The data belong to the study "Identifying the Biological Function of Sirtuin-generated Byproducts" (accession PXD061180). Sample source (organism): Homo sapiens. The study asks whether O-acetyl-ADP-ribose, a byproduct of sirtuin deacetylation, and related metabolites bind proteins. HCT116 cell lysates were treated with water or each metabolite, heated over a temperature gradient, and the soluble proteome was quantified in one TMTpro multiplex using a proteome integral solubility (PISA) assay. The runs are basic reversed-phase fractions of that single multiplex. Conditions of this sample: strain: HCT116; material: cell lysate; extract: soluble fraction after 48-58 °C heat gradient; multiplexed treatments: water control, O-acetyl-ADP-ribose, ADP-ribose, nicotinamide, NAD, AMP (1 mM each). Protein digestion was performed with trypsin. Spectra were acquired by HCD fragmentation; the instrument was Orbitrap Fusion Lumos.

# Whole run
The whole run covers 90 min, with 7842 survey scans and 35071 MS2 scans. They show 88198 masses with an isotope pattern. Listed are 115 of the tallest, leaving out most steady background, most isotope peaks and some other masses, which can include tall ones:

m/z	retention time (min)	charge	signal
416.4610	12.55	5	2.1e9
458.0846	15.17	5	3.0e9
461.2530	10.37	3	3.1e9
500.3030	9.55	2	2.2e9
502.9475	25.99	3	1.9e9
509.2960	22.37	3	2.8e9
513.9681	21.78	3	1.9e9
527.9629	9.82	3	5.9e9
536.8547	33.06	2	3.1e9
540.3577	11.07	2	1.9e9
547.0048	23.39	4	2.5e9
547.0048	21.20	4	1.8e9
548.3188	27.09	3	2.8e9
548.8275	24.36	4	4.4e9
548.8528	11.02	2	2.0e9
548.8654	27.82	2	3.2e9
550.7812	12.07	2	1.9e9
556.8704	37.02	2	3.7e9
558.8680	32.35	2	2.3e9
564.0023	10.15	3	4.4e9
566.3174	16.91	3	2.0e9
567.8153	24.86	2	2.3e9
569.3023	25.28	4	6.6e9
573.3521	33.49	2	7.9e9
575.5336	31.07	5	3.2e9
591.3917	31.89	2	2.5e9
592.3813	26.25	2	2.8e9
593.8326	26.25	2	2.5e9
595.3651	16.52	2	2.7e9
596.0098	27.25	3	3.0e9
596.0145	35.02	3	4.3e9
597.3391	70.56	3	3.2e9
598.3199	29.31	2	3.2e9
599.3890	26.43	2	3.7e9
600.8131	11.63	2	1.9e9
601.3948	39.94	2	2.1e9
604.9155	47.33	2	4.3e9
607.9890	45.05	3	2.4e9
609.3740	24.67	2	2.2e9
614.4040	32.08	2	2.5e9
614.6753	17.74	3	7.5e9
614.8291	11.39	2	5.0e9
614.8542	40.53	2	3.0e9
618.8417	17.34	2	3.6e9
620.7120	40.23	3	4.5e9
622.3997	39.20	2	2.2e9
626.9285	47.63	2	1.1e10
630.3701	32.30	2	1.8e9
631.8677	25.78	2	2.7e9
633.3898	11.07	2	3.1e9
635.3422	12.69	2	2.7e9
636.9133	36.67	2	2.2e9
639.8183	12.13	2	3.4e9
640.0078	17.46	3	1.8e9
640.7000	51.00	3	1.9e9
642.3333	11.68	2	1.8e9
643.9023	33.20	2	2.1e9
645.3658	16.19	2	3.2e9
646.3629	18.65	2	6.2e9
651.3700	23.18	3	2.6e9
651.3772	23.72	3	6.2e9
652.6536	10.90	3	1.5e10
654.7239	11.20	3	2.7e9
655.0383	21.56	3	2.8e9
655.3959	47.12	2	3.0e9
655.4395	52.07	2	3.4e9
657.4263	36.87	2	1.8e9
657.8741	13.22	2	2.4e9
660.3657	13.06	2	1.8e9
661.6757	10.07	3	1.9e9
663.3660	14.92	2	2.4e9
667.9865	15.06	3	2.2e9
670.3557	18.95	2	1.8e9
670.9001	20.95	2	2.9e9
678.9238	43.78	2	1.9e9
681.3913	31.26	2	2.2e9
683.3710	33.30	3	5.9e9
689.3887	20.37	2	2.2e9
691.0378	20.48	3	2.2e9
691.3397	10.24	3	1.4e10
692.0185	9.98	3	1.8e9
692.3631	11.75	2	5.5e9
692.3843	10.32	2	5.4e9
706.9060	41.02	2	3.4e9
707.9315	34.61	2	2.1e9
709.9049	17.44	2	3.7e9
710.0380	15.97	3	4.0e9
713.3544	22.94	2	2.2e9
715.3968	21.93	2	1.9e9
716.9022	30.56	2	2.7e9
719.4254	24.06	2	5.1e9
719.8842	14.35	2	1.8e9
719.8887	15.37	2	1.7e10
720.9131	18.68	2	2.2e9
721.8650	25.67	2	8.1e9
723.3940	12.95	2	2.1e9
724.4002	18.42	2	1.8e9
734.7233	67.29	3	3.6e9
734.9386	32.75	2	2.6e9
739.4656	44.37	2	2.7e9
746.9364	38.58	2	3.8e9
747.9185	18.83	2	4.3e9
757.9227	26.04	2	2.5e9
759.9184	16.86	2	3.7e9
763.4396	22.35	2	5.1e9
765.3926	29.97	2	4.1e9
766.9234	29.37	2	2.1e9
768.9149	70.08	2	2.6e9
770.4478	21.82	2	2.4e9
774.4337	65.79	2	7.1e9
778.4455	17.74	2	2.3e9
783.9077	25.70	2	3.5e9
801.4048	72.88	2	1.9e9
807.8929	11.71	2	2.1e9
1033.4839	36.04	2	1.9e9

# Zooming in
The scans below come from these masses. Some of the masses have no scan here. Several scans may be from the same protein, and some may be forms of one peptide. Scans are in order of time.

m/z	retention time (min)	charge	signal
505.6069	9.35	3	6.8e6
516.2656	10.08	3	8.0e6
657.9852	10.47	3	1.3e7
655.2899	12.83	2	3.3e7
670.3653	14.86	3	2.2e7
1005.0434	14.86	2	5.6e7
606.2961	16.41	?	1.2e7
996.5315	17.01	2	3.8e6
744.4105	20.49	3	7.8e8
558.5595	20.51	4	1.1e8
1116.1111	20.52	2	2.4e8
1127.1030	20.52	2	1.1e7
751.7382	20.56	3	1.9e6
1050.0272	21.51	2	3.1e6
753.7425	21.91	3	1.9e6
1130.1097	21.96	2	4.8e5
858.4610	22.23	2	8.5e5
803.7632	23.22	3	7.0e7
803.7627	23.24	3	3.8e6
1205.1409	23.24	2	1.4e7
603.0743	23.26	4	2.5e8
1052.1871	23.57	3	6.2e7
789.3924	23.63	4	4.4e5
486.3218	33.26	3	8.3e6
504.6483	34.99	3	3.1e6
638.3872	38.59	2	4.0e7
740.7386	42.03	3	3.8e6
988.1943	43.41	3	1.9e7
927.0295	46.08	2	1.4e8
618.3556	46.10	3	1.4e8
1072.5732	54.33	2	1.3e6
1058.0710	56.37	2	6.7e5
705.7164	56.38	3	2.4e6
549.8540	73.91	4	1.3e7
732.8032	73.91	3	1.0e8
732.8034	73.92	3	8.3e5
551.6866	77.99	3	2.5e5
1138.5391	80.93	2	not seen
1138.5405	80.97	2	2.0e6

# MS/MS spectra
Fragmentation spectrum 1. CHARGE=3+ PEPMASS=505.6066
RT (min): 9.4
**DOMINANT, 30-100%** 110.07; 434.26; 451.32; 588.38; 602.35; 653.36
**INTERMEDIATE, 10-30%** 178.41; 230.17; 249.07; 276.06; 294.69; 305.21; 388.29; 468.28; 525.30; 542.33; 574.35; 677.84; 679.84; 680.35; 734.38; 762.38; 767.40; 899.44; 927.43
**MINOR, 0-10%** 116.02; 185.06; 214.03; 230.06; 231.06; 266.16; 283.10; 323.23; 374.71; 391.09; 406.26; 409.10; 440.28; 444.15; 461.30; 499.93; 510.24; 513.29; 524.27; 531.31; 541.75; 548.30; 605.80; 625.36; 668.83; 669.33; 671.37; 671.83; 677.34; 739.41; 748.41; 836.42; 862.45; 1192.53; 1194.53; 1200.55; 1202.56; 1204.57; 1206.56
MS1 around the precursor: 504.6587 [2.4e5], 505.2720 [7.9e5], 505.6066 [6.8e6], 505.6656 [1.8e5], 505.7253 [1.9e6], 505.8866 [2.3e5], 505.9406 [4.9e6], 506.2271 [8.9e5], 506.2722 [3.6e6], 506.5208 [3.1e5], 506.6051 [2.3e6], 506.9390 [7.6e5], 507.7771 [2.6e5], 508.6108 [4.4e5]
Matched peaks: 451.32 y(1) +K[TMTpro] | 588.38 y(2) +H | 294.69 y(2)++ | 748.41 y(3) +C[Carbamidomethyl] | 374.71 y(3)++ | 862.45 y(4) +N | 524.27 y(6)++ +GQ | 468.28 b(1) +[TMTpro]-Y | 525.30 b(2) +G | 653.36 b(3) +Q | 767.40 b(4) +N | 927.43 b(5) +C[Carbamidomethyl] | 440.28 a(1) | 625.36 a(3) | 739.41 a(4) | 899.44 a(5) | 499.93 p-NH3+++ | 110.07 H immonium | 305.21 intact tag
Best match: [TMTpro]-YGQNC[Carbamidomethyl]HK[TMTpro]
ID confidence: 0.99
Competing matches: none close

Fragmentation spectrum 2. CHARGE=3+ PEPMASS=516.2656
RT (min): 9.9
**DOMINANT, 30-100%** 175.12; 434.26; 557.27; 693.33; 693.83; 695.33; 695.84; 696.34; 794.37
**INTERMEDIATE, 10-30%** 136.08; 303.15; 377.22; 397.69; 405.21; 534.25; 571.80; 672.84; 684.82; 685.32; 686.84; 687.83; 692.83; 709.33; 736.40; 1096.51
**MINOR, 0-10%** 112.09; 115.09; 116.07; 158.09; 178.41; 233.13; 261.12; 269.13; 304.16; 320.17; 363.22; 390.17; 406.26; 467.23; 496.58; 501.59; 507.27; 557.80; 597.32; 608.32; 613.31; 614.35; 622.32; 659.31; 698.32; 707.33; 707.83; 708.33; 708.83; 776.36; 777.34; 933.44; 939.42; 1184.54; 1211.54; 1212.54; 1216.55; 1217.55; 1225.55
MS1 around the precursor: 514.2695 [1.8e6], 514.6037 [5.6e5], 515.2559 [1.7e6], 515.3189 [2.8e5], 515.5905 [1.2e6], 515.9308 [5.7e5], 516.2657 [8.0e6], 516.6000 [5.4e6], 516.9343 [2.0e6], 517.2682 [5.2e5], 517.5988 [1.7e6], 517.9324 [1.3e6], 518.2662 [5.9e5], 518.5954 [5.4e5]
Matched peaks: 175.12 y(1) +R | 304.16 y(2) +E | 405.21 y(3) +T | 534.25 y(4) +E | 794.37 y(6) +PY | 397.69 y(6)++ | 557.27 y(8)++ +YR | 434.26 b(1) +[TMTpro]-E | 597.32 b(2) +Y | 377.22 b(3)++ +R | 507.27 b(5)++ +PY | 571.80 b(6)++ +E | 622.32 b(7)++ +T | 686.84 b(8)++ +E | 158.09 y(1)-NH3 | 776.36 y(6)-H2O | 777.34 y(6)-NH3 | 933.44 y(7)-NH3 | 467.23 y(7)-NH3++ | 1096.51 y(8)-NH3 | 736.40 b(3)-NH3 | 613.31 b(7)-H2O++ | 406.26 a(1) | 233.13 internal-PY-CO | 261.12 internal-PY | 320.17 internal-YR | 390.17 internal-PYE | 112.09 R-NH3 immonium | 136.08 Y immonium
Best match: [TMTpro]-EYRPYETER
ID confidence: 0.99
Competing matches: none close

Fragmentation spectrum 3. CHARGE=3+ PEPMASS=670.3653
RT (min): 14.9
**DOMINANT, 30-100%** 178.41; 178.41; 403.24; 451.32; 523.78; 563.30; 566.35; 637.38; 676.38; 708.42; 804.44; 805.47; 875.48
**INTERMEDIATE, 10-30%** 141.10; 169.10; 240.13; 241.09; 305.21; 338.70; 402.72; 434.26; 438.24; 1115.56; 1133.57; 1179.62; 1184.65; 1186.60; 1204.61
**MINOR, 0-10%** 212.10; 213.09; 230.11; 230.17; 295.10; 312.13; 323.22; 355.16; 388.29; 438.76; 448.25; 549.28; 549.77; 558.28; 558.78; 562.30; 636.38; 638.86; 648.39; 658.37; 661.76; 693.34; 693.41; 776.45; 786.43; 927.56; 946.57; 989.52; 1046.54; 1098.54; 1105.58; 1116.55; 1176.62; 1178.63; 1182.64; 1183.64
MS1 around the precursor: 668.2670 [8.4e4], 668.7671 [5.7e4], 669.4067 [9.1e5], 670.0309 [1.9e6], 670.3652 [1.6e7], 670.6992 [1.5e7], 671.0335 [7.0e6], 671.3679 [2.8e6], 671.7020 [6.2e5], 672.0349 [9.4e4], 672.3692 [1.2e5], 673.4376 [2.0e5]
Matched peaks: 451.32 y(1) +K[TMTpro] | 566.35 y(2) +D | 637.38 y(3) +A | 708.42 y(4) +A | 805.47 y(5) +P | 403.24 y(5)++ | 438.76 y(6)++ +A | 434.26 b(1) +[TMTpro]-E | 563.30 b(2) +E | 676.38 b(3) +L | 804.44 b(4) +Q | 875.48 b(5) +A | 989.52 b(6) +N | 1046.54 b(7) +G | 1133.57 b(8) +S | 1204.61 b(9) +A | 658.37 b(3)-H2O | 786.43 b(4)-H2O | 1115.56 b(8)-H2O | 1116.55 b(8)-NH3 | 1186.60 b(9)-H2O | 648.39 a(3) | 776.45 a(4) | 1105.58 a(8) | 1176.62 a(9) | 141.10 internal-AP-CO | 169.10 internal-AP | 240.13 internal-APA | 355.16 internal-PAAD | 305.21 intact tag
Best match: [TMTpro]-EELQANGSAPAADK[TMTpro]
ID confidence: 0.99
Competing matches: none close

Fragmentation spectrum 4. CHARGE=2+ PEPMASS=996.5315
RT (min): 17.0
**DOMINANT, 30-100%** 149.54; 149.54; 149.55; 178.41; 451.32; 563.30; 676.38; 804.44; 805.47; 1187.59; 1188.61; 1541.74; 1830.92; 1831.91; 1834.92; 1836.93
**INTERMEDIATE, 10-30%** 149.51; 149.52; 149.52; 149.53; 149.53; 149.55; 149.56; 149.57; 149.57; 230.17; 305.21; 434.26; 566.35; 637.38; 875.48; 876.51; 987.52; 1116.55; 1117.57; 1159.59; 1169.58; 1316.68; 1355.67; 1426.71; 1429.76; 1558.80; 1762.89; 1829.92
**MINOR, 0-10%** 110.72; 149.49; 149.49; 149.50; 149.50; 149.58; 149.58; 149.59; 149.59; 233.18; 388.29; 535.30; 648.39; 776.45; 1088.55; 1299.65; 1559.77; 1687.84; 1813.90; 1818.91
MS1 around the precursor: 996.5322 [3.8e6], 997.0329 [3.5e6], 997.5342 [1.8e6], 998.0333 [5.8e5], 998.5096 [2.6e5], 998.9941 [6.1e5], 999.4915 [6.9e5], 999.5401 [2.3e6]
Against scan 3, the neutral mass is about 17.03 Da lighter. Recurring here: scan 3's b(2), b(3), b(4), b(5), y(1), y(2), y(3) and y(5). Shifted by that mass: that scan's b(8) to 1116.55, b(9) to 1187.59.
Matched peaks: 451.32 y(1) +K[TMTpro] | 566.35 y(2) +D | 637.38 y(3) +A | 805.47 y(5) +PA | 876.51 y(6) +A | 1117.57 y(9) +N[Ammonia-loss]GS | 1188.61 y(10) +A | 1316.68 y(11) +Q | 1429.76 y(12) +L | 1558.80 y(13) +E | 434.26 b(1) +[TMTpro]-E | 563.30 b(2) +E | 676.38 b(3) +L | 804.44 b(4) +Q | 875.48 b(5) +A | 1116.55 b(8) +N[Ammonia-loss]GS | 1187.59 b(9) +A | 1355.67 b(11) +PA | 1426.71 b(12) +A | 1541.74 b(13) +D | 1299.65 y(11)-NH3 | 1169.58 b(9)-H2O | 535.30 a(2) | 648.39 a(3) | 776.45 a(4) | 1088.55 a(8) | 1159.59 a(9) | 987.52 p-H2O++ | 305.21 intact tag
Best match: [TMTpro]-EELQAN[Ammonia-loss]GSAPAADK[TMTpro]
ID confidence: 0.70
Competing matches: none close

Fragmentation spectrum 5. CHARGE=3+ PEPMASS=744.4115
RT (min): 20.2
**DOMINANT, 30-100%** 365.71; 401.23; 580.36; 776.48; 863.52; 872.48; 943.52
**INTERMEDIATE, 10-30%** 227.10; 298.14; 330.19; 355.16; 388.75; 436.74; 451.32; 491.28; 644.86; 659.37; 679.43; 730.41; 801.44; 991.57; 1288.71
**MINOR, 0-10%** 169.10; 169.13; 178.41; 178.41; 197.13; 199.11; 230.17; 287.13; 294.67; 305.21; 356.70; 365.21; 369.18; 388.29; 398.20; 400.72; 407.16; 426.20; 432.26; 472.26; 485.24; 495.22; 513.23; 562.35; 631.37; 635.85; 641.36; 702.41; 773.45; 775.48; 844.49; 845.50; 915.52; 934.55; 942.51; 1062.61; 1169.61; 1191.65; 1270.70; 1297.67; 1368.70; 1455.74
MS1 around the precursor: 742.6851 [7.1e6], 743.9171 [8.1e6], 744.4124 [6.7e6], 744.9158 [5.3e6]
Matched peaks: 451.32 y(1) +K[TMTpro] | 580.36 y(2) +E | 679.43 y(3) +V | 776.48 y(4) +P | 388.75 y(4)++ | 863.52 y(5) +S | 432.26 y(5)++ | 934.55 y(6) +A | 991.57 y(7) +G | 1062.61 y(8) +A | 1191.65 y(9) +E | 1288.71 y(10) +P | 644.86 y(10)++ | 491.28 b(2) +[TMTpro]-GE | 659.37 b(4) +PA | 730.41 b(5) +A | 801.44 b(6) +A | 872.48 b(7) +A | 943.52 b(8) +A | 1169.61 b(10) +PE | 1297.67 b(12) +AG | 1368.70 b(13) +A | 1455.74 b(14) +S | 562.35 y(2)-H2O | 845.50 y(5)-H2O | 1270.70 y(10)-H2O | 635.85 y(10)-H2O++ | 641.36 b(4)-H2O | 631.37 a(4) | 702.41 a(5) | 773.45 a(6) | 844.49 a(7) | 915.52 a(8) | 169.10 internal-PA | 169.13 internal-PV-CO | 197.13 internal-PV | 199.11 internal-EP-CO | 227.10 internal-EP | 287.13 internal-AGAS | 298.14 internal-EPA | 355.16 internal-PEAG | 369.18 internal-EPAA | 426.20 internal-PEAGA | 513.23 internal-PEAGAS | 305.21 intact tag
Best match: [TMTpro]-GEPAAAAAPEAGASPVEK[TMTpro]
ID confidence: 0.99
Competing matches: none close

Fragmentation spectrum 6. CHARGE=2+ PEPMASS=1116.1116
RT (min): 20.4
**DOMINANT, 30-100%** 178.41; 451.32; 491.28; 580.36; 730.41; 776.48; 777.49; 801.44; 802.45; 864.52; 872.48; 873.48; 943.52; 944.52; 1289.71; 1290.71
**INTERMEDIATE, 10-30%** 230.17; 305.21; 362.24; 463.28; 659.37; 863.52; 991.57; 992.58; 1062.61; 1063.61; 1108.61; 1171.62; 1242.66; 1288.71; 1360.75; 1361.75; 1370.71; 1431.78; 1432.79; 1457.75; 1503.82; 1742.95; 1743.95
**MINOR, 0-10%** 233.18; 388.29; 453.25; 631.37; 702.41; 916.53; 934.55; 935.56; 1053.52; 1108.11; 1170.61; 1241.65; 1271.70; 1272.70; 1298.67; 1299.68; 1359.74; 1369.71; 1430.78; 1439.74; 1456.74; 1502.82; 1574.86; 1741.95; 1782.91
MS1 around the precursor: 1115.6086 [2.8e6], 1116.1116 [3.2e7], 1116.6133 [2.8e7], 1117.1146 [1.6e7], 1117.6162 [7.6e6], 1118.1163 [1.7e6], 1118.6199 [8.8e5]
The same neutral mass as scan 5, at another charge and at about the same time. The peaks in common include scan 5's y(1), y(2), y(4), y(5), y(6), y(7), y(8) and y(10).
Matched peaks: 451.32 y(1) +K[TMTpro] | 580.36 y(2) +E | 776.48 y(4) +PV | 863.52 y(5) +S | 934.55 y(6) +A | 991.57 y(7) +G | 1062.61 y(8) +A | 1288.71 y(10) +PE | 1359.74 y(11) +A | 1430.78 y(12) +A | 362.24 b(1) +[TMTpro]-G | 491.28 b(2) +E | 659.37 b(4) +PA | 730.41 b(5) +A | 801.44 b(6) +A | 872.48 b(7) +A | 943.52 b(8) +A | 463.28 a(2) | 631.37 a(4) | 702.41 a(5) | 453.25 internal-PAAAAA | 305.21 intact tag | 935.56 y(6) isotope
Best match: [TMTpro]-GEPAAAAAPEAGASPVEK[TMTpro]
ID confidence: 0.99
Competing matches: none close

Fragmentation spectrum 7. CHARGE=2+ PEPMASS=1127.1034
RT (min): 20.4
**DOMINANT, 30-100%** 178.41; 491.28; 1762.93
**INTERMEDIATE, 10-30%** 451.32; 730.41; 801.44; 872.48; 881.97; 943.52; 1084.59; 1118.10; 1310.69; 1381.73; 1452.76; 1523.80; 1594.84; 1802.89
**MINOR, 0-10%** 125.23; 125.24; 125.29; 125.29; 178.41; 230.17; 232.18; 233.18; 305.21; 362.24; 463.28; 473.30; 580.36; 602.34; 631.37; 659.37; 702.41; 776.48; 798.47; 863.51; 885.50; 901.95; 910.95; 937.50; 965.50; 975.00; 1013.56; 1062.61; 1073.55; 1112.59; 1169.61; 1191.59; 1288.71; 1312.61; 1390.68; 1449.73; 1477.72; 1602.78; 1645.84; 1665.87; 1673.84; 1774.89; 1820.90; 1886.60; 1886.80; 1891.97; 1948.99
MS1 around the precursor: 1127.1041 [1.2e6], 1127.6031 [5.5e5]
Relative to scan 5, the neutral mass is about 21.98 Da heavier. Shared peaks include scan 5's b(6), b(7), b(8), y(1), y(2), y(4), y(5) and y(8). Moved by the same mass: scan 5's b(10) to 1191.59, b(13) to 1390.68, b(14) to 1477.72, y(10) to 1310.69.
Matched peaks: 451.32 y(1) +K[TMTpro] | 580.36 y(2) +E | 776.48 y(4) +PV | 863.51 y(5) +S | 1062.61 y(8) +AGA | 1310.69 y(10) +PE[Cation:Na] | 1381.73 y(11) +A | 1452.76 y(12) +A | 1523.80 y(13) +A | 1594.84 y(14) +A | 1665.87 y(15) +A | 1762.93 y(16) +P | 881.97 y(16)++ | 1891.97 y(17) +E | 362.24 b(1) +[TMTpro]-G | 491.28 b(2) +E | 659.37 b(4) +PA | 730.41 b(5) +A | 801.44 b(6) +A | 872.48 b(7) +A | 943.52 b(8) +A | 1191.59 b(10) +PE[Cation:Na] | 1390.68 b(13) +AGA | 1477.72 b(14) +S | 1673.84 b(16) +PV | 1802.89 b(17) +E | 463.28 a(2) | 631.37 a(4) | 702.41 a(5) | 1449.73 a(14) | 1645.84 a(16) | 1774.89 a(17) | 1118.10 p-H2O++ | 305.21 intact tag
Best match: [TMTpro]-GEPAAAAAPEAGASPVEK[TMTpro] with a sodium ion in place of a proton (+21.982 Da) (unlocalised)
ID confidence: 0.90
Competing matches: none close

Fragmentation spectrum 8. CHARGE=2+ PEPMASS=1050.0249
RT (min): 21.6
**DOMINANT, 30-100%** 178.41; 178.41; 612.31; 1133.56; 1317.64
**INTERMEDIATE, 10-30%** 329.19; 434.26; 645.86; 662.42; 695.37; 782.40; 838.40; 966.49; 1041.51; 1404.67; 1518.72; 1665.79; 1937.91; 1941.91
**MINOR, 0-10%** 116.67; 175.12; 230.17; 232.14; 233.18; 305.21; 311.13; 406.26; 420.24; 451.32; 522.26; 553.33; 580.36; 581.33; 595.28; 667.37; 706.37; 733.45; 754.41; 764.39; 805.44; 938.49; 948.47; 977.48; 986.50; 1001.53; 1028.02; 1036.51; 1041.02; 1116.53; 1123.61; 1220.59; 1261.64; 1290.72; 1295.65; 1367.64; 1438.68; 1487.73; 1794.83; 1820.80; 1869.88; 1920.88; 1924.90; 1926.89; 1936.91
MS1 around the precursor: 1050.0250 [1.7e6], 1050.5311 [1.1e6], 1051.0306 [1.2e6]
Matched peaks: 175.12 y(1) +R | 329.19 y(3) +GP | 612.31 y(6) +PGE | 838.40 y(8) +PE | 1036.51 y(10) +PT | 1133.56 y(11) +P | 1220.59 y(12) +S | 1317.64 y(13) +P | 1404.67 y(14) +S | 1518.72 y(15) +N | 1665.79 y(16) +F | 434.26 b(1) +[TMTpro]-E | 581.33 b(2) +F | 695.37 b(3) +N | 782.40 b(4) +S | 966.49 b(6) +PS | 1261.64 b(9) +PPT | 1487.73 b(11) +PE | 595.28 y(6)-NH3 | 1116.53 y(11)-NH3 | 764.39 b(4)-H2O | 948.47 b(6)-H2O | 406.26 a(1) | 553.33 a(2) | 667.37 a(3) | 754.41 a(4) | 938.49 a(6) | 1041.02 p-H2O++ | 1041.51 p-NH3++ | 522.26 internal-PPTPE | 305.21 intact tag
Best match: [TMTpro]-EFNSPSPPTPEPGEGPR
ID confidence: 0.99
Competing matches: none close

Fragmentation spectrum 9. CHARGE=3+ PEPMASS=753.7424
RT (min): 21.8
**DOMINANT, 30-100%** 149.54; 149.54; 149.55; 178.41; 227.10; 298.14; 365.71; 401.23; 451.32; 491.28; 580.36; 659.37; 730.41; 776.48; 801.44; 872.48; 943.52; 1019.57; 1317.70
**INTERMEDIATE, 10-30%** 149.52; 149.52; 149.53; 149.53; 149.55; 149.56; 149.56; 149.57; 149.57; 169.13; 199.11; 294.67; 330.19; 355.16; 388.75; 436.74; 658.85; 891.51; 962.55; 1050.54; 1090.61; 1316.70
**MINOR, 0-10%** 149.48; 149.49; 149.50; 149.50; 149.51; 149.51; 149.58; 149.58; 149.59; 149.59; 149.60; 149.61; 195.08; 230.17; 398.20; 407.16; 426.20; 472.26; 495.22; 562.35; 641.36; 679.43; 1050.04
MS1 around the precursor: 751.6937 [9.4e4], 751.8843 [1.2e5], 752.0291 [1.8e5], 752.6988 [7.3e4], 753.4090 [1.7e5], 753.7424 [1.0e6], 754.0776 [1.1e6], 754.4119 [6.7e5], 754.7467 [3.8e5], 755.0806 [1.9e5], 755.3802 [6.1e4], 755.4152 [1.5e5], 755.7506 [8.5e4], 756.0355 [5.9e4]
Relative to scan 5, this peptide measures about 27.99 Da heavier. Shared peaks include that scan's b(6), b(7), b(8), y(1), y(2), y(3), y(4) and y(4)++. Shifted by that mass: scan 5's y(5) to 891.51, y(6) to 962.55, y(7) to 1019.57, y(8) to 1090.61, y(10) to 1316.70.
Matched peaks: 451.32 y(1) +K[TMTpro] | 580.36 y(2) +E | 679.43 y(3) +V | 776.48 y(4) +P | 388.75 y(4)++ | 891.51 y(5) +S[Formyl] | 962.55 y(6) +A | 1019.57 y(7) +G | 1090.61 y(8) +A | 1316.70 y(10) +PE | 658.85 y(10)++ | 491.28 b(2) +[TMTpro]-GE | 659.37 b(4) +PA | 730.41 b(5) +A | 801.44 b(6) +A | 872.48 b(7) +A | 943.52 b(8) +A | 562.35 y(2)-H2O | 641.36 b(4)-H2O | 199.11 internal-EP-CO | 227.10 internal-EP | 298.14 internal-EPA | 355.16 internal-PEAG | 426.20 internal-PEAGA | 1317.70 y(10) isotope
Best match: [TMTpro]-GEPAAAAAPEAGAS[Formyl]PVEK[TMTpro]
ID confidence: 0.90
Competing matches: none close

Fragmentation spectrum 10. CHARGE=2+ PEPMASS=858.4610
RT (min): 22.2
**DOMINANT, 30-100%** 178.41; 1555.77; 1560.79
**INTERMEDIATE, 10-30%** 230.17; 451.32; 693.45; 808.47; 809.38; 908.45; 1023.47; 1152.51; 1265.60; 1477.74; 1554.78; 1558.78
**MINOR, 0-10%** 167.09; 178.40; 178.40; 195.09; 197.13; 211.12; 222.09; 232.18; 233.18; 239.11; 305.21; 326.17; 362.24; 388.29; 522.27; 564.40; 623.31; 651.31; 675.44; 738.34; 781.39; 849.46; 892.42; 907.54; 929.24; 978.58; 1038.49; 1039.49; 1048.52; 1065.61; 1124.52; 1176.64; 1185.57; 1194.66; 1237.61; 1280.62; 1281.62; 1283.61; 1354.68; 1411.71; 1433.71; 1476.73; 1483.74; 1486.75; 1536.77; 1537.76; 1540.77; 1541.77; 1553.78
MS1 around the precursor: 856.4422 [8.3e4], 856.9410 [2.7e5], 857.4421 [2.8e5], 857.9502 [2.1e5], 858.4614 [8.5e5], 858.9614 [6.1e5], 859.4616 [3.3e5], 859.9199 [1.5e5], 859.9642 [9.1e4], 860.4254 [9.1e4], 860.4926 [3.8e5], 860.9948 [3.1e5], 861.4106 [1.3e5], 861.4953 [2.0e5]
Matched peaks: 451.32 y(1) +K[TMTpro] | 564.40 y(2) +L | 693.45 y(3) +E | 808.47 y(4) +D | 907.54 y(5) +V | 978.58 y(6) +A | 1065.61 y(7) +S | 1194.66 y(8) +E | 1354.68 y(9) +C[Carbamidomethyl] | 362.24 b(1) +[TMTpro]-G | 522.27 b(2) +C[Carbamidomethyl] | 651.31 b(3) +E | 738.34 b(4) +S | 809.38 b(5) +A | 908.45 b(6) +V | 1023.47 b(7) +D | 1152.51 b(8) +E | 1265.60 b(9) +L | 675.44 y(3)-H2O | 1176.64 y(8)-H2O | 623.31 a(3) | 781.39 a(5) | 1124.52 a(8) | 1237.61 a(9) | 849.46 p-H2O++ | 305.21 intact tag
Best match: [TMTpro]-GC[Carbamidomethyl]ESAVDELK[TMTpro]
ID confidence: 0.99
Competing matches: none close

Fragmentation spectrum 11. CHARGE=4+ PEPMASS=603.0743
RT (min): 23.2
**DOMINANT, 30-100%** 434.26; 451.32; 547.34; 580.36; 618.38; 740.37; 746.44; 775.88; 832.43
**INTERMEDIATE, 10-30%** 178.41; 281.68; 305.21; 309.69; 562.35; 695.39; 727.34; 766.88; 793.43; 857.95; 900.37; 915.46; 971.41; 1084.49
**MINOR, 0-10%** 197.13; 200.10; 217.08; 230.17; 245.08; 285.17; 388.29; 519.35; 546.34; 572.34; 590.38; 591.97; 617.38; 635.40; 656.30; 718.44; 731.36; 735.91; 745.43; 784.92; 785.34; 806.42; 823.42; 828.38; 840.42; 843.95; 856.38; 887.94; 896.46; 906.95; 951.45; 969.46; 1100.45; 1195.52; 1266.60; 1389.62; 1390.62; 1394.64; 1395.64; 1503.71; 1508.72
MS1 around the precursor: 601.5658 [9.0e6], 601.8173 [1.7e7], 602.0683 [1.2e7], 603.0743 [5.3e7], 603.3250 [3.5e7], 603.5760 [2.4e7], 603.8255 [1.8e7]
Matched peaks: 451.32 y(1) +K[TMTpro] | 580.36 y(2) +E | 695.39 y(3) +D | 1266.60 y(8) | 740.37 y(10)++ +GR | 775.88 y(11)++ +A | 832.43 y(12)++ +I | 896.46 y(13)++ +Q | 434.26 b(1) +[TMTpro]-E | 547.34 b(2) +L | 618.38 b(3) +A | 746.44 b(4) +Q | 572.34 b(8)++ | 735.91 b(11)++ +PTE | 793.43 b(12)++ +D | 857.95 b(13)++ +E | 915.46 b(14)++ +D | 562.35 y(2)-H2O | 281.68 y(2)-H2O++ | 806.42 y(4)-H2O | 731.36 y(10)-H2O++ | 766.88 y(11)-H2O++ | 823.42 y(12)-H2O++ | 887.94 y(13)-NH3++ | 784.92 b(12)-NH3++ | 906.95 b(14)-NH3++ | 519.35 a(2) | 590.38 a(3) | 718.44 a(4) | 200.10 internal-AQ | 217.08 internal-ED-CO | 245.08 internal-ED | 285.17 internal-AGR | 305.21 intact tag
Best match: [TMTpro]-ELAQIAGRPTEDEDEK[TMTpro]
ID confidence: 0.99
Competing matches: none close

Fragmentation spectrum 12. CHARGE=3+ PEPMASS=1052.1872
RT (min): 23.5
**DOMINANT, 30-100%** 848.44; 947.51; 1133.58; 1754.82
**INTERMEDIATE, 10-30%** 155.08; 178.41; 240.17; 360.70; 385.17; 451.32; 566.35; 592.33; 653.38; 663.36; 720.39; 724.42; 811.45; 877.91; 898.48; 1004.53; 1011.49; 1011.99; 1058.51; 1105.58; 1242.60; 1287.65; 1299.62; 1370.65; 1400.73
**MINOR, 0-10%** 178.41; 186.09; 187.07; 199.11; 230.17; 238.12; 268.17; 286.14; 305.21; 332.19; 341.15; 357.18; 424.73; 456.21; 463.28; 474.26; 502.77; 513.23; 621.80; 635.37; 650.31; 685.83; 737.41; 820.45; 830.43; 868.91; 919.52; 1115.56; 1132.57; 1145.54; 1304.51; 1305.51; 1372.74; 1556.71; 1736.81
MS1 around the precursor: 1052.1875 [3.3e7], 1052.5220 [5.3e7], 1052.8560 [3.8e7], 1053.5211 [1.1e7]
Matched peaks: 451.32 y(1) +K[TMTpro] | 566.35 y(2) +D | 653.38 y(3) +S | 724.42 y(4) +A | 811.45 y(5) +S | 898.48 y(6) +S | 1058.51 y(7) +C[Carbamidomethyl] | 1145.54 y(8) +S | 1242.60 y(9) +P | 621.80 y(9)++ | 1299.62 y(10) +G | 650.31 y(10)++ | 1370.65 y(11) +A | 685.83 y(11)++ | 1556.71 y(13) +GE | 1754.82 y(15) +PT | 877.91 y(15)++ | 1011.49 y(18)++ +PGI | 463.28 b(2) +[TMTpro]-GT | 592.33 b(3) +E | 663.36 b(4) +A | 720.39 b(5) +G | 848.44 b(6) +Q | 947.51 b(7) +V | 1004.53 b(8) +G | 1133.58 b(9) +E | 1287.65 b(11) +PG | 1400.73 b(12) +I | 635.37 y(3)-H2O | 1736.81 y(15)-H2O | 868.91 y(15)-H2O++ | 830.43 b(6)-H2O | 1115.56 b(9)-H2O | 820.45 a(6) | 919.52 a(7) | 1105.58 a(9) | 1372.74 a(12) | 155.08 internal-PG | 186.09 internal-GQ | 187.07 internal-GE | 199.11 internal-PT | 268.17 internal-PGI | 286.14 internal-VGE | 341.15 internal-GEPG | 385.17 internal-PTGE | 456.21 internal-PTGEA | 513.23 internal-PTGEAG | 305.21 intact tag | 1011.99 y(18)++ isotope
Best match: [TMTpro]-GTEAGQVGEPGIPTGEAGPSC[Carbamidomethyl]SSASDK[TMTpro]
ID confidence: 0.99
Competing matches: none close

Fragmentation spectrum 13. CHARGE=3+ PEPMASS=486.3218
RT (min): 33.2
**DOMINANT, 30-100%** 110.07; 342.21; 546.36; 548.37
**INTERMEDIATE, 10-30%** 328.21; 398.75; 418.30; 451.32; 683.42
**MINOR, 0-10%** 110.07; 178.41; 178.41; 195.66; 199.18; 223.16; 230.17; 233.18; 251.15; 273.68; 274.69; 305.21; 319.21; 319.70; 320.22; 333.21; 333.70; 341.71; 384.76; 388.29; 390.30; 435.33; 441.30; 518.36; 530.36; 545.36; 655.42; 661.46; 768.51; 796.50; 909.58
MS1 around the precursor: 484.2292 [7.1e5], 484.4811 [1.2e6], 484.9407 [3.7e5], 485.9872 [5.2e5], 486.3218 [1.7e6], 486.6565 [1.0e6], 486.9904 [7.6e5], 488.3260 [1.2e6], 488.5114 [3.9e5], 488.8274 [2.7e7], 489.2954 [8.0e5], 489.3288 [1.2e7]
Matched peaks: 451.32 y(1) +K[TMTpro] | 548.37 y(2) +P | 274.69 y(2)++ | 661.46 y(3) +I | 418.30 b(1) +[TMTpro]-I | 546.36 b(2) +Q | 683.42 b(3) +H | 342.21 b(3)++ | 796.50 b(4) +L | 398.75 b(4)++ | 909.58 b(5) +I | 530.36 y(2)-H2O | 333.21 b(3)-H2O++ | 333.70 b(3)-NH3++ | 390.30 a(1) | 518.36 a(2) | 655.42 a(3) | 768.51 a(4) | 223.16 internal-HL-CO | 251.15 internal-HL | 110.07 H immonium | 305.21 intact tag
Best match: [TMTpro]-IQHLIPK[TMTpro]
ID confidence: 0.99
Competing matches: none close

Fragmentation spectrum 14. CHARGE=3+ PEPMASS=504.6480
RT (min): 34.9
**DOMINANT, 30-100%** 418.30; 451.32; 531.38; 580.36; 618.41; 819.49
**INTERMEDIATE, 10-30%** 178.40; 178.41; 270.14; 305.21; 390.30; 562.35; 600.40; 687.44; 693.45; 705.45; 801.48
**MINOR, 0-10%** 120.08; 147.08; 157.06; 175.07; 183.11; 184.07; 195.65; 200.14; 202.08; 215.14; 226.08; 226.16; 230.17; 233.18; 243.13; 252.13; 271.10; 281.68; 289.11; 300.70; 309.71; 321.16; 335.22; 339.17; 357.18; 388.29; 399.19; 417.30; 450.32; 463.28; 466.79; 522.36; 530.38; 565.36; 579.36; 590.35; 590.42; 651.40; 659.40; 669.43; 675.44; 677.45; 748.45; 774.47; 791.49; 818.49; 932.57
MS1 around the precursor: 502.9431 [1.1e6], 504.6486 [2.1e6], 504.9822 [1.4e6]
Matched peaks: 451.32 y(1) +K[TMTpro] | 226.16 y(1)++ | 580.36 y(2) +E | 693.45 y(3) +L | 418.30 b(1) +[TMTpro]-I | 531.38 b(2) +I | 618.41 b(3) +S | 705.45 b(4) +S | 819.49 b(5) +N | 932.57 b(6) +L | 562.35 y(2)-H2O | 281.68 y(2)-H2O++ | 675.44 y(3)-H2O | 600.40 b(3)-H2O | 687.44 b(4)-H2O | 801.48 b(5)-H2O | 390.30 a(1) | 590.42 a(3) | 677.45 a(4) | 791.49 a(5) | 147.08 internal-SS-CO | 157.06 internal-SS-H2O | 175.07 internal-SS | 184.07 internal-SN-H2O | 202.08 internal-SN | 215.14 internal-LE-CO | 243.13 internal-LE | 271.10 internal-SSN-H2O | 289.11 internal-SSN | 339.17 internal-NLE-H2O | 357.18 internal-NLE | 305.21 intact tag
Best match: [TMTpro]-IISSNLEK[TMTpro]
ID confidence: 0.99
Competing matches: none close

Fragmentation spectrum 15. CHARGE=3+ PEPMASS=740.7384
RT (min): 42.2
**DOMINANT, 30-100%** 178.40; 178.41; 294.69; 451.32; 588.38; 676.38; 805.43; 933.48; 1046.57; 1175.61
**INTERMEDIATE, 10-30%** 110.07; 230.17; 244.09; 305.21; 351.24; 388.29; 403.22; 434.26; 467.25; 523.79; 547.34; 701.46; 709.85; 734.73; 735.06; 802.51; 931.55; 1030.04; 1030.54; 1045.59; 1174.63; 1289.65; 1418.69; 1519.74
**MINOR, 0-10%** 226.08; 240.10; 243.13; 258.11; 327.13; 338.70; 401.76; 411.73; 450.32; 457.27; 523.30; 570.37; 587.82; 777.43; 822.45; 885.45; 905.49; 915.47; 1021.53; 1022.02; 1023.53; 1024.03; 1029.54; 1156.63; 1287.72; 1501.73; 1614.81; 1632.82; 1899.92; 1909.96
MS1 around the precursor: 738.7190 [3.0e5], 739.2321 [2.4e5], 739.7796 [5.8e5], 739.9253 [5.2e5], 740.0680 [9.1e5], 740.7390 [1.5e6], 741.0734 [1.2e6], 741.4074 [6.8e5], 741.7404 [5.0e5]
Matched peaks: 451.32 y(1) +K[TMTpro] | 588.38 y(2) +H | 294.69 y(2)++ | 701.46 y(3) +L | 351.24 y(3)++ | 802.51 y(4) +T | 401.76 y(4)++ | 931.55 y(5) +E | 1045.59 y(6) +N | 523.30 y(6)++ | 1174.63 y(7) +E | 587.82 y(7)++ | 1287.72 y(8) +L | 434.26 b(1) +[TMTpro]-E | 547.34 b(2) +L | 676.38 b(3) +E | 805.43 b(4) +E | 933.48 b(5) +Q | 1046.57 b(6) +L | 1175.61 b(7) +E | 1289.65 b(8) +N | 1418.69 b(9) +E | 1519.74 b(10) +T | 1632.82 b(11) +L | 885.45 b(12)++ +H | 570.37 y(2)-H2O | 457.27 y(5)-H2O++ | 1156.63 y(7)-H2O | 915.47 b(5)-H2O | 1029.54 b(6)-NH3 | 1501.73 b(10)-H2O | 1614.81 b(11)-H2O | 777.43 a(4) | 905.49 a(5) | 734.73 p-H2O+++ | 735.06 p-NH3+++ | 226.08 internal-EN-H2O | 240.10 internal-EQ-H2O | 243.13 internal-LE | 244.09 internal-EN | 258.11 internal-EQ | 110.07 H immonium | 305.21 intact tag
Best match: [TMTpro]-ELEEQLENETLHK[TMTpro]
ID confidence: 0.99
Competing matches: none close

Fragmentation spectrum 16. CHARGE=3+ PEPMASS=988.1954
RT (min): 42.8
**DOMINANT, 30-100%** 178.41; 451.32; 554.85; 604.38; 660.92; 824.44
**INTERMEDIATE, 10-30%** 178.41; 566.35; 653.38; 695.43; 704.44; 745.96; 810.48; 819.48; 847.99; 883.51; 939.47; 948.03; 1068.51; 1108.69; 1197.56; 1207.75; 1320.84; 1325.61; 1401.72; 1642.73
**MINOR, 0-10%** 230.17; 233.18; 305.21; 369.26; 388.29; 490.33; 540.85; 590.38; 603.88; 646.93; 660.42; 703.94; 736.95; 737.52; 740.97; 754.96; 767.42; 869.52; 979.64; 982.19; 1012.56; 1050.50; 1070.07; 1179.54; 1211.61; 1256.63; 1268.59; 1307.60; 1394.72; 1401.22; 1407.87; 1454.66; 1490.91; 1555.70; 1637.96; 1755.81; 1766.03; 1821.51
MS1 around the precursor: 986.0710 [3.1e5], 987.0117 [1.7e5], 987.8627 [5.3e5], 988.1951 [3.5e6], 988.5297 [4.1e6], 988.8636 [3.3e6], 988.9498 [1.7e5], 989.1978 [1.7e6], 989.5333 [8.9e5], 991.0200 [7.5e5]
Matched peaks: 451.32 y(1) +K[TMTpro] | 566.35 y(2) +D | 653.38 y(3) +S | 767.42 y(4) +N | 824.44 y(5) +G | 939.47 y(6) +N[Deamidated] | 1068.51 y(7) +E | 1197.56 y(8) +E | 1268.59 y(9) +A | 1325.61 y(10) +G | 1454.66 y(11) +E | 1555.70 y(12) +T | 1642.73 y(13) +S | 1755.81 y(14) +L | 737.52 b(1) +[TMTpro]-K[TMTpro] | 369.26 b(1)++ | 979.64 b(3) +LE | 490.33 b(3)++ | 1108.69 b(4) +E | 554.85 b(4)++ | 1207.75 b(5) +V | 604.38 b(5)++ | 1320.84 b(6) +L | 660.92 b(6)++ | 1407.87 b(7) +S | 704.44 b(7)++ | 754.96 b(8)++ +T | 1637.96 b(9) +E | 819.48 b(9)++ | 847.99 b(10)++ +G | 1766.03 b(11) +A | 883.51 b(11)++ | 948.03 b(12)++ +E | 1012.56 b(13)++ +E | 1070.07 b(14)++ +N[Deamidated] | 1256.63 b(18)++ | 1050.50 y(7)-H2O | 1179.54 y(8)-H2O | 1307.60 y(10)-H2O | 695.43 b(7)-H2O++ | 1490.91 b(8)-H2O | 745.96 b(8)-H2O++ | 810.48 b(9)-H2O++ | 982.19 p-H2O+++ | 305.21 intact tag
Best match: [TMTpro]-K[TMTpro]LEEVLSTEGAEEN[Deamidated]GNSDK[TMTpro]
ID confidence: 0.99
Competing matches: none close

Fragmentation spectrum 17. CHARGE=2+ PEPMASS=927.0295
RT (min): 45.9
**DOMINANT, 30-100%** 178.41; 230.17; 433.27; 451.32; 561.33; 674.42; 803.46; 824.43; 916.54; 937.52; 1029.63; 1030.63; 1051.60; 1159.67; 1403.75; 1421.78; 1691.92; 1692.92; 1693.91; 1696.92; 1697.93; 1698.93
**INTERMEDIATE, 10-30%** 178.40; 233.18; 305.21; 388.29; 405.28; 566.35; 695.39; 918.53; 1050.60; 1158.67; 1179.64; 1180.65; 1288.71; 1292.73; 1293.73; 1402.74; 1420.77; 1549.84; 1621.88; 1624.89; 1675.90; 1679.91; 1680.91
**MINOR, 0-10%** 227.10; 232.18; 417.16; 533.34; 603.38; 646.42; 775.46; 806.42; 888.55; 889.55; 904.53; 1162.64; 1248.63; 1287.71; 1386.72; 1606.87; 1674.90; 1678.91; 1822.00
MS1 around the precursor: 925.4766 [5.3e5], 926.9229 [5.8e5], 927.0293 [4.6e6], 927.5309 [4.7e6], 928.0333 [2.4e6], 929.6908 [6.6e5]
Matched peaks: 451.32 y(1) +K[TMTpro] | 566.35 y(2) +D | 695.39 y(3) +E | 824.43 y(4) +E | 937.52 y(5) +L | 1050.60 y(6) +L | 1179.64 y(7) +E | 1292.73 y(8) +L | 433.27 b(1) +[TMTpro]-Q | 561.33 b(2) +Q | 674.42 b(3) +L | 803.46 b(4) +E | 916.54 b(5) +L | 1029.63 b(6) +L | 1158.67 b(7) +E | 1287.71 b(8) +E | 1402.74 b(9) +D | 806.42 y(4)-H2O | 405.28 a(1) | 533.34 a(2) | 646.42 a(3) | 775.46 a(4) | 888.55 a(5) | 305.21 intact tag
Best match: [TMTpro]-QQLELLEEDK[TMTpro]
ID confidence: 0.99
Competing matches: none close

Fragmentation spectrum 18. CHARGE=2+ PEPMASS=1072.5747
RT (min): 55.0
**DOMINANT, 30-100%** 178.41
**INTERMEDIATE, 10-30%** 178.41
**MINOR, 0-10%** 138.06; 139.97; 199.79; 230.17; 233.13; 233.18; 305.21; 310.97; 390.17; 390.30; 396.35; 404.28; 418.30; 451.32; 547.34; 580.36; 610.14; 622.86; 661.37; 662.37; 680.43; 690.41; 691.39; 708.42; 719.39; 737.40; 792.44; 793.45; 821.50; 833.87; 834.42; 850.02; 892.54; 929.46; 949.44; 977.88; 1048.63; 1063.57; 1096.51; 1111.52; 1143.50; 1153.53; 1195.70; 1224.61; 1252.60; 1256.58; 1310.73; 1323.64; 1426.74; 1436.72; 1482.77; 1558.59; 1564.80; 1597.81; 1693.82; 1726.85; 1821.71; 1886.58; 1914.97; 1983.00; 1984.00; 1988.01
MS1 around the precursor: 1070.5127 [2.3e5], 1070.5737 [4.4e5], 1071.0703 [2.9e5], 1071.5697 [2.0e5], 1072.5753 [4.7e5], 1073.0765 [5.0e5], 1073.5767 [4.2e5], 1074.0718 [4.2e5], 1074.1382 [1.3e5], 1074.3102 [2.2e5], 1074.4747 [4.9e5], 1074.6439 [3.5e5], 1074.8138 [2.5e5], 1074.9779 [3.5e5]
Matched peaks: 451.32 y(1) +K[TMTpro] | 580.36 y(2) +E | 708.42 y(3) +Q | 821.50 y(4) +I | 892.54 y(5) +A | 1048.63 y(7) +GV | 1195.70 y(8) +F | 1310.73 y(9) +D | 1482.77 y(11) +GN[Deamidated] | 1597.81 y(12) +D | 1726.85 y(13) +E | 418.30 b(1) +[TMTpro]-I | 547.34 b(2) +E | 662.37 b(3) +D | 719.39 b(4) +G | 834.42 b(5) +N[Deamidated] | 949.44 b(6) +D | 1096.51 b(7) +F | 1153.53 b(8) +G | 1252.60 b(9) +V | 1323.64 b(10) +A | 1436.72 b(11) +I | 1693.82 b(13) +QE | 690.41 y(3)-H2O | 691.39 y(3)-NH3 | 390.30 a(1) | 1224.61 a(9) | 1063.57 p-H2O++ | 305.21 intact tag
Best match: [TMTpro]-IEDGN[Deamidated]DFGVAIQEK[TMTpro]
ID confidence: 0.99
Competing matches: none close

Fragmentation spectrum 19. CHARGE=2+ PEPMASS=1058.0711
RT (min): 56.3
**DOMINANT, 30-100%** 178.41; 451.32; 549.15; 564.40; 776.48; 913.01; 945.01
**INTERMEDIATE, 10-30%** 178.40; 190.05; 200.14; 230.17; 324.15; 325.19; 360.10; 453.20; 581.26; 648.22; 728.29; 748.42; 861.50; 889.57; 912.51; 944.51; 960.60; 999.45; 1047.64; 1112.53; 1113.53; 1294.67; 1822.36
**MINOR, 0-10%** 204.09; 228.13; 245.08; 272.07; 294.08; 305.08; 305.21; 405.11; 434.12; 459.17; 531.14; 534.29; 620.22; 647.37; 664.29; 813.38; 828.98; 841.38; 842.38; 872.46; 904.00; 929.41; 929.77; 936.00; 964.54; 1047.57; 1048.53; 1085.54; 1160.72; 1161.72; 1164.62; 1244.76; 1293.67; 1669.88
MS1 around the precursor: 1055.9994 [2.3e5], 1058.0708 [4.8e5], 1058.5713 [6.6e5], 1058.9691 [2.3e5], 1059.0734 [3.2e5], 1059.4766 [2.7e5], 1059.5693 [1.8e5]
Matched peaks: 451.32 y(1) +K[TMTpro] | 564.40 y(2) +I | 776.48 y(4) +PD | 889.57 y(5) +L | 960.60 y(6) +A | 1047.64 y(7) +S | 1160.72 y(8) +I | 944.51 y(14)++ | 228.13 b(2) +NL | 325.19 b(3) +P | 912.51 y(14)-CH4SO++ | 200.14 a(2) | 324.15 internal-PPE | 453.20 internal-PPEE | 581.26 internal-PPEEQ | 728.29 internal-PPEEQM[Oxidation] | 305.21 intact tag | 1161.72 y(8) isotope
Best match: NLPPEEQM[Oxidation]ISALPDIK[TMTpro]
ID confidence: 0.98
Competing matches: none close

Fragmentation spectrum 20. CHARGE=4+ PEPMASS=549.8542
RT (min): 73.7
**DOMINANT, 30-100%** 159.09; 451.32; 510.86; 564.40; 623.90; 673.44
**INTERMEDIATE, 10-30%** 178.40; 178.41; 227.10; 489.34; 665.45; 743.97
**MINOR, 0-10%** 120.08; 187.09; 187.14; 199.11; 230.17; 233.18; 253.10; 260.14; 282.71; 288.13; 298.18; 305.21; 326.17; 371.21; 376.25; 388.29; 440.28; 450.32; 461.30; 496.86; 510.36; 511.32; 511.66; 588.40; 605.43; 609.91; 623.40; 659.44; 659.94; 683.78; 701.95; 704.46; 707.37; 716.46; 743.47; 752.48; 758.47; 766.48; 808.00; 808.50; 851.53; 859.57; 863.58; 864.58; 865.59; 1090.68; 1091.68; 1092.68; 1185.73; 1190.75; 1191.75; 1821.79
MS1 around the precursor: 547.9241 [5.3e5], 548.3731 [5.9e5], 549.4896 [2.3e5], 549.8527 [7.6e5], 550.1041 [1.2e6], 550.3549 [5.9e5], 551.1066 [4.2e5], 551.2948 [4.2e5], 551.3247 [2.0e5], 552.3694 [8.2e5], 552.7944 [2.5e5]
Matched peaks: 451.32 y(1) +K[TMTpro] | 564.40 y(2) +L | 282.71 y(2)++ | 665.45 y(3) +T | 851.53 y(4) +W | 376.25 b(1) +[TMTpro]-A | 489.34 b(2) +L | 588.40 b(3) +V | 510.86 b(4)++ +K[TMTpro] | 623.90 b(6)++ +PE | 673.44 b(7)++ +V | 766.48 b(8)++ +W | 808.00 b(9)-H2O++ | 199.11 internal-PE-CO | 227.10 internal-PE | 260.14 internal-WT-CO | 288.13 internal-WT | 326.17 internal-PEV | 758.47 internal-VK[TMTpro]PE | 159.09 W immonium | 305.21 intact tag | 808.50 b(9)-H2O++ isotope
Best match: [TMTpro]-ALVK[TMTpro]PEVWTLK[TMTpro]
ID confidence: 0.99
Competing matches: none close

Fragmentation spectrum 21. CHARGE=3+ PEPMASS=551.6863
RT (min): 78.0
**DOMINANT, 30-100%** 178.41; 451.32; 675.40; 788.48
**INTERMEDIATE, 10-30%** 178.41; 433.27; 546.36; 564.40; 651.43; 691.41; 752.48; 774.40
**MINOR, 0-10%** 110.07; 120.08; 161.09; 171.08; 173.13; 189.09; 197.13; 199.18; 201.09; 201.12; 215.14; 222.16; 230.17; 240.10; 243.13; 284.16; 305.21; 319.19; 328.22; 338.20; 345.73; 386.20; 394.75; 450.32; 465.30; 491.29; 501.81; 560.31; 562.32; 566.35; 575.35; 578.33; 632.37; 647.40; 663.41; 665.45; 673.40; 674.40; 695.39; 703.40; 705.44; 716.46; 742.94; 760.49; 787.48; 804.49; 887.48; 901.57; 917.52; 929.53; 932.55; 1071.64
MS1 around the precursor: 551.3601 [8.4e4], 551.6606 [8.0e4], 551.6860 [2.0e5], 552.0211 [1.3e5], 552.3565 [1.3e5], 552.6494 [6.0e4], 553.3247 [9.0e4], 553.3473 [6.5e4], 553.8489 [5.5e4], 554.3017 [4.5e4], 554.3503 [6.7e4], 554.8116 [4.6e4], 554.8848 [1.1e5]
Matched peaks: 451.32 y(1) +K[TMTpro] | 564.40 y(2) +L | 651.43 y(3) +S | 752.48 y(4) +T | 433.27 b(1) +[TMTpro]-Q | 546.36 b(2) +L | 675.40 b(3) +Q[Deamidated] | 788.48 b(4) +L | 901.57 b(5) +I | 1071.64 b(7)-H2O | 647.40 a(3) | 760.49 a(4) | 161.09 internal-TS-CO | 171.08 internal-TS-H2O | 173.13 internal-SL-CO | 189.09 internal-TS | 197.13 internal-IT-H2O | 201.12 internal-SL | 215.14 internal-IT | 243.13 internal-LQ[Deamidated] | 328.22 internal-LIT | 305.21 intact tag
Best match: [TMTpro]-QLQ[Deamidated]LITSLK[TMTpro]
ID confidence: 0.99
Competing matches: none close

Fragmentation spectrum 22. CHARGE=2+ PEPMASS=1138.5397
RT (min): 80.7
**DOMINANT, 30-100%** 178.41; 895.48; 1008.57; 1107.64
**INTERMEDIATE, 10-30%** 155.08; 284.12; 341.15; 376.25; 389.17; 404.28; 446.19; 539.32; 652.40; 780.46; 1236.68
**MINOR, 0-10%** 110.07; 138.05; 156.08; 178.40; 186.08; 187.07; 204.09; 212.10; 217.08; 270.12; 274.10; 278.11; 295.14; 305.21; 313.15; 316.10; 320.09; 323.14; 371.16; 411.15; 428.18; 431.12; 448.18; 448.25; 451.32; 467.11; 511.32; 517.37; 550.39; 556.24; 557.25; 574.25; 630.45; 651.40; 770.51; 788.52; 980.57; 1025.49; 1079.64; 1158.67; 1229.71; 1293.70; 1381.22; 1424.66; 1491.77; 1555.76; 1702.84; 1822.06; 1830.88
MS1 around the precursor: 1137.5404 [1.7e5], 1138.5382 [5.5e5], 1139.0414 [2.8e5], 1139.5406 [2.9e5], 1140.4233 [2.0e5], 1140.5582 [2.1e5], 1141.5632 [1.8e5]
Matched peaks: 389.17 y(4) | 446.19 y(5) +G | 574.25 y(6) +Q | 376.25 b(1) +[TMTpro]-A | 539.32 b(2) +Y | 652.40 b(3) +L | 780.46 b(4) +Q | 895.48 b(5) +D | 1008.57 b(6) +L | 1107.64 b(7) +V | 1236.68 b(8) +E | 1293.70 b(9) +G | 1555.76 b(11) +M[Oxidation]D | 1702.84 b(12) +F | 1830.88 b(13) +Q | 217.08 y(2)-H2O | 274.10 y(3)-H2O | 371.16 y(4)-H2O | 428.18 y(5)-H2O | 556.24 y(6)-H2O | 1491.77 b(11)-CH4SO | 511.32 a(2) | 980.57 a(6) | 1079.64 a(7) | 155.08 internal-GP | 187.07 internal-EG | 212.10 internal-GPG | 284.12 internal-PGE | 320.09 internal-GM[Oxidation]D | 341.15 internal-GPGE | 448.18 internal-DFQG | 305.21 intact tag
Best match: [TMTpro]-AYLQDLVEGM[Oxidation]DFQGPGES
ID confidence: 0.99
Competing matches: none close

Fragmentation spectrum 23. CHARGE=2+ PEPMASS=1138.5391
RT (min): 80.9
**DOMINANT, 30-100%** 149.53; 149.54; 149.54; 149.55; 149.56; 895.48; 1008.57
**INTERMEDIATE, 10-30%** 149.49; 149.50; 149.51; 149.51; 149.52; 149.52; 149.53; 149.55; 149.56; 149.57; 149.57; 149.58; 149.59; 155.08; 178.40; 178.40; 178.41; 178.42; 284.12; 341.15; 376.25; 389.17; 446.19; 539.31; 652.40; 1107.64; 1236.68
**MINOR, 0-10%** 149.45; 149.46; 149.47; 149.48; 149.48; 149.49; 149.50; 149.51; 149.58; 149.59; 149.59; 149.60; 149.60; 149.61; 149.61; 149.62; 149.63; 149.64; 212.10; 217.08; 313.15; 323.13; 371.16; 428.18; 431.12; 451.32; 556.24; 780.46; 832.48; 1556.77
The same precursor as scan 22 and at about the same time. Recurring here: scan 22's b(3), b(4), b(5), b(6), b(7), b(8), y(4) and y(5).
Matched peaks: 389.17 y(4) | 446.19 y(5) +G | 376.25 b(1) +[TMTpro]-A | 539.31 b(2) +Y | 652.40 b(3) +L | 780.46 b(4) +Q | 895.48 b(5) +D | 1008.57 b(6) +L | 1107.64 b(7) +V | 1236.68 b(8) +E | 217.08 y(2)-H2O | 371.16 y(4)-H2O | 428.18 y(5)-H2O | 556.24 y(6)-H2O | 212.10 internal-GPG | 284.12 internal-PGE | 341.15 internal-GPGE
Best match: [TMTpro]-AYLQDLVEGM[Oxidation]DFQGPGES
ID confidence: 0.99
Competing matches: none close

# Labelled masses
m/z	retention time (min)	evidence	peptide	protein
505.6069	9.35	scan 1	[TMTpro]-YGQNC[Carbamidomethyl]HK[TMTpro]	PPM1G
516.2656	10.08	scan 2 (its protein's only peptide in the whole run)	[TMTpro]-EYRPYETER	HABP4 (rests on one peptide)
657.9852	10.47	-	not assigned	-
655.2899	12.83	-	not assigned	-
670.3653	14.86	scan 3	[TMTpro]-EELQANGSAPAADK[TMTpro]	MARCKS
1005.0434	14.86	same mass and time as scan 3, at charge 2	[TMTpro]-EELQANGSAPAADK[TMTpro]	MARCKS
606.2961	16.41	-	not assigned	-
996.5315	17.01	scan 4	[TMTpro]-EELQAN[Ammonia-loss]GSAPAADK[TMTpro] (uncertain)	MARCKS, if the peptide is right
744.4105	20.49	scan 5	[TMTpro]-GEPAAAAAPEAGASPVEK[TMTpro]	MARCKS
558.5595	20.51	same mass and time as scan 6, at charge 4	[TMTpro]-GEPAAAAAPEAGASPVEK[TMTpro]	MARCKS
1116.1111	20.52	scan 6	[TMTpro]-GEPAAAAAPEAGASPVEK[TMTpro]	MARCKS
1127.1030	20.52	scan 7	[TMTpro]-GEPAAAAAPEAGASPVEK[TMTpro] with a sodium ion in place of a proton (+21.982 Da) (unlocalised)	MARCKS
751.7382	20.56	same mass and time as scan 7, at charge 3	[TMTpro]-GEPAAAAAPEAGASPVEK[TMTpro] and a sodium ion in place of a proton (+21.982 Da), position not fixed by the fragments	MARCKS
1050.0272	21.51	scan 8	[TMTpro]-EFNSPSPPTPEPGEGPR	SHTN1
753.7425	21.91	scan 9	[TMTpro]-GEPAAAAAPEAGAS[Formyl]PVEK[TMTpro]	MARCKS
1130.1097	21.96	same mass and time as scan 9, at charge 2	[TMTpro]-GEPAAAAAPEAGAS[Formyl]PVEK[TMTpro]	MARCKS
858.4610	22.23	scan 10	[TMTpro]-GC[Carbamidomethyl]ESAVDELK[TMTpro]	SHTN1
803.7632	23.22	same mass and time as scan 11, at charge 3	[TMTpro]-ELAQIAGRPTEDEDEK[TMTpro]	PPM1G
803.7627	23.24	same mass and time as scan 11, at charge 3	[TMTpro]-ELAQIAGRPTEDEDEK[TMTpro]	PPM1G
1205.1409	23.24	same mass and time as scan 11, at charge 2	[TMTpro]-ELAQIAGRPTEDEDEK[TMTpro]	PPM1G
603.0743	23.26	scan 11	[TMTpro]-ELAQIAGRPTEDEDEK[TMTpro]	PPM1G
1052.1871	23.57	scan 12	[TMTpro]-GTEAGQVGEPGIPTGEAGPSC[Carbamidomethyl]SSASDK[TMTpro]	PPM1G
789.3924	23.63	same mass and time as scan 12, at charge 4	[TMTpro]-GTEAGQVGEPGIPTGEAGPSC[Carbamidomethyl]SSASDK[TMTpro]	PPM1G
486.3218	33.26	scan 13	[TMTpro]-IQHLIPK[TMTpro]	PSME2
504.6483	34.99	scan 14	[TMTpro]-IISSNLEK[TMTpro]	PSME2
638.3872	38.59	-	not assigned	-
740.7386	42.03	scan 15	[TMTpro]-ELEEQLENETLHK[TMTpro]	SHTN1
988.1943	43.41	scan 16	[TMTpro]-K[TMTpro]LEEVLSTEGAEEN[Deamidated]GNSDK[TMTpro]	PPM1G
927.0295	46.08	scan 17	[TMTpro]-QQLELLEEDK[TMTpro]	SHTN1
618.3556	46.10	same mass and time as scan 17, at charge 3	[TMTpro]-QQLELLEEDK[TMTpro]	SHTN1
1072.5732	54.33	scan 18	[TMTpro]-IEDGN[Deamidated]DFGVAIQEK[TMTpro]	PSME2
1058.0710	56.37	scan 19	NLPPEEQM[Oxidation]ISALPDIK[TMTpro]	PPM1G
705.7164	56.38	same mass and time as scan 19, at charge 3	NLPPEEQM[Oxidation]ISALPDIK[TMTpro]	PPM1G
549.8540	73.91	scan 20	[TMTpro]-ALVK[TMTpro]PEVWTLK[TMTpro]	PSME2
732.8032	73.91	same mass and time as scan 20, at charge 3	[TMTpro]-ALVK[TMTpro]PEVWTLK[TMTpro]	PSME2
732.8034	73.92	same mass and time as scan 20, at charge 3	[TMTpro]-ALVK[TMTpro]PEVWTLK[TMTpro]	PSME2
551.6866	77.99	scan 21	[TMTpro]-QLQ[Deamidated]LITSLK[TMTpro]	SHTN1
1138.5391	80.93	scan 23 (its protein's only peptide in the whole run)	[TMTpro]-AYLQDLVEGM[Oxidation]DFQGPGES	IRF3 (rests on one peptide)
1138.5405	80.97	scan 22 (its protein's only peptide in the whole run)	[TMTpro]-AYLQDLVEGM[Oxidation]DFQGPGES	IRF3 (rests on one peptide)

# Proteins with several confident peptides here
- Scans 1, 11, 12, 16 and 19: 5 peptides of Protein phosphatase 1G (PPM1G, O15355). These scans cover residues 113-128, 160-166, 221-247, 410-425 and 521-539 of its 546 residues.
- Scans 3, 5, 6, 7 and 9: 2 peptides of Myristoylated alanine-rich C-kinase substrate (MARCKS, P29966). These scans cover residues 56-69 and 88-105 of its 332 residues. Scan 4 may belong here too.
- Scans 8, 10, 15, 17 and 21: 5 peptides of Shootin-1 (SHTN1, A0MZ66). These scans cover residues 9-17, 289-301, 308-317, 441-450 and 529-545 of its 631 residues.
- Scans 13, 14, 18 and 20: 4 peptides of Proteasome activator complex subunit 2 (PSME2, Q9UL46). These scans cover residues 105-115, 125-145 and 219-226 of its 239 residues.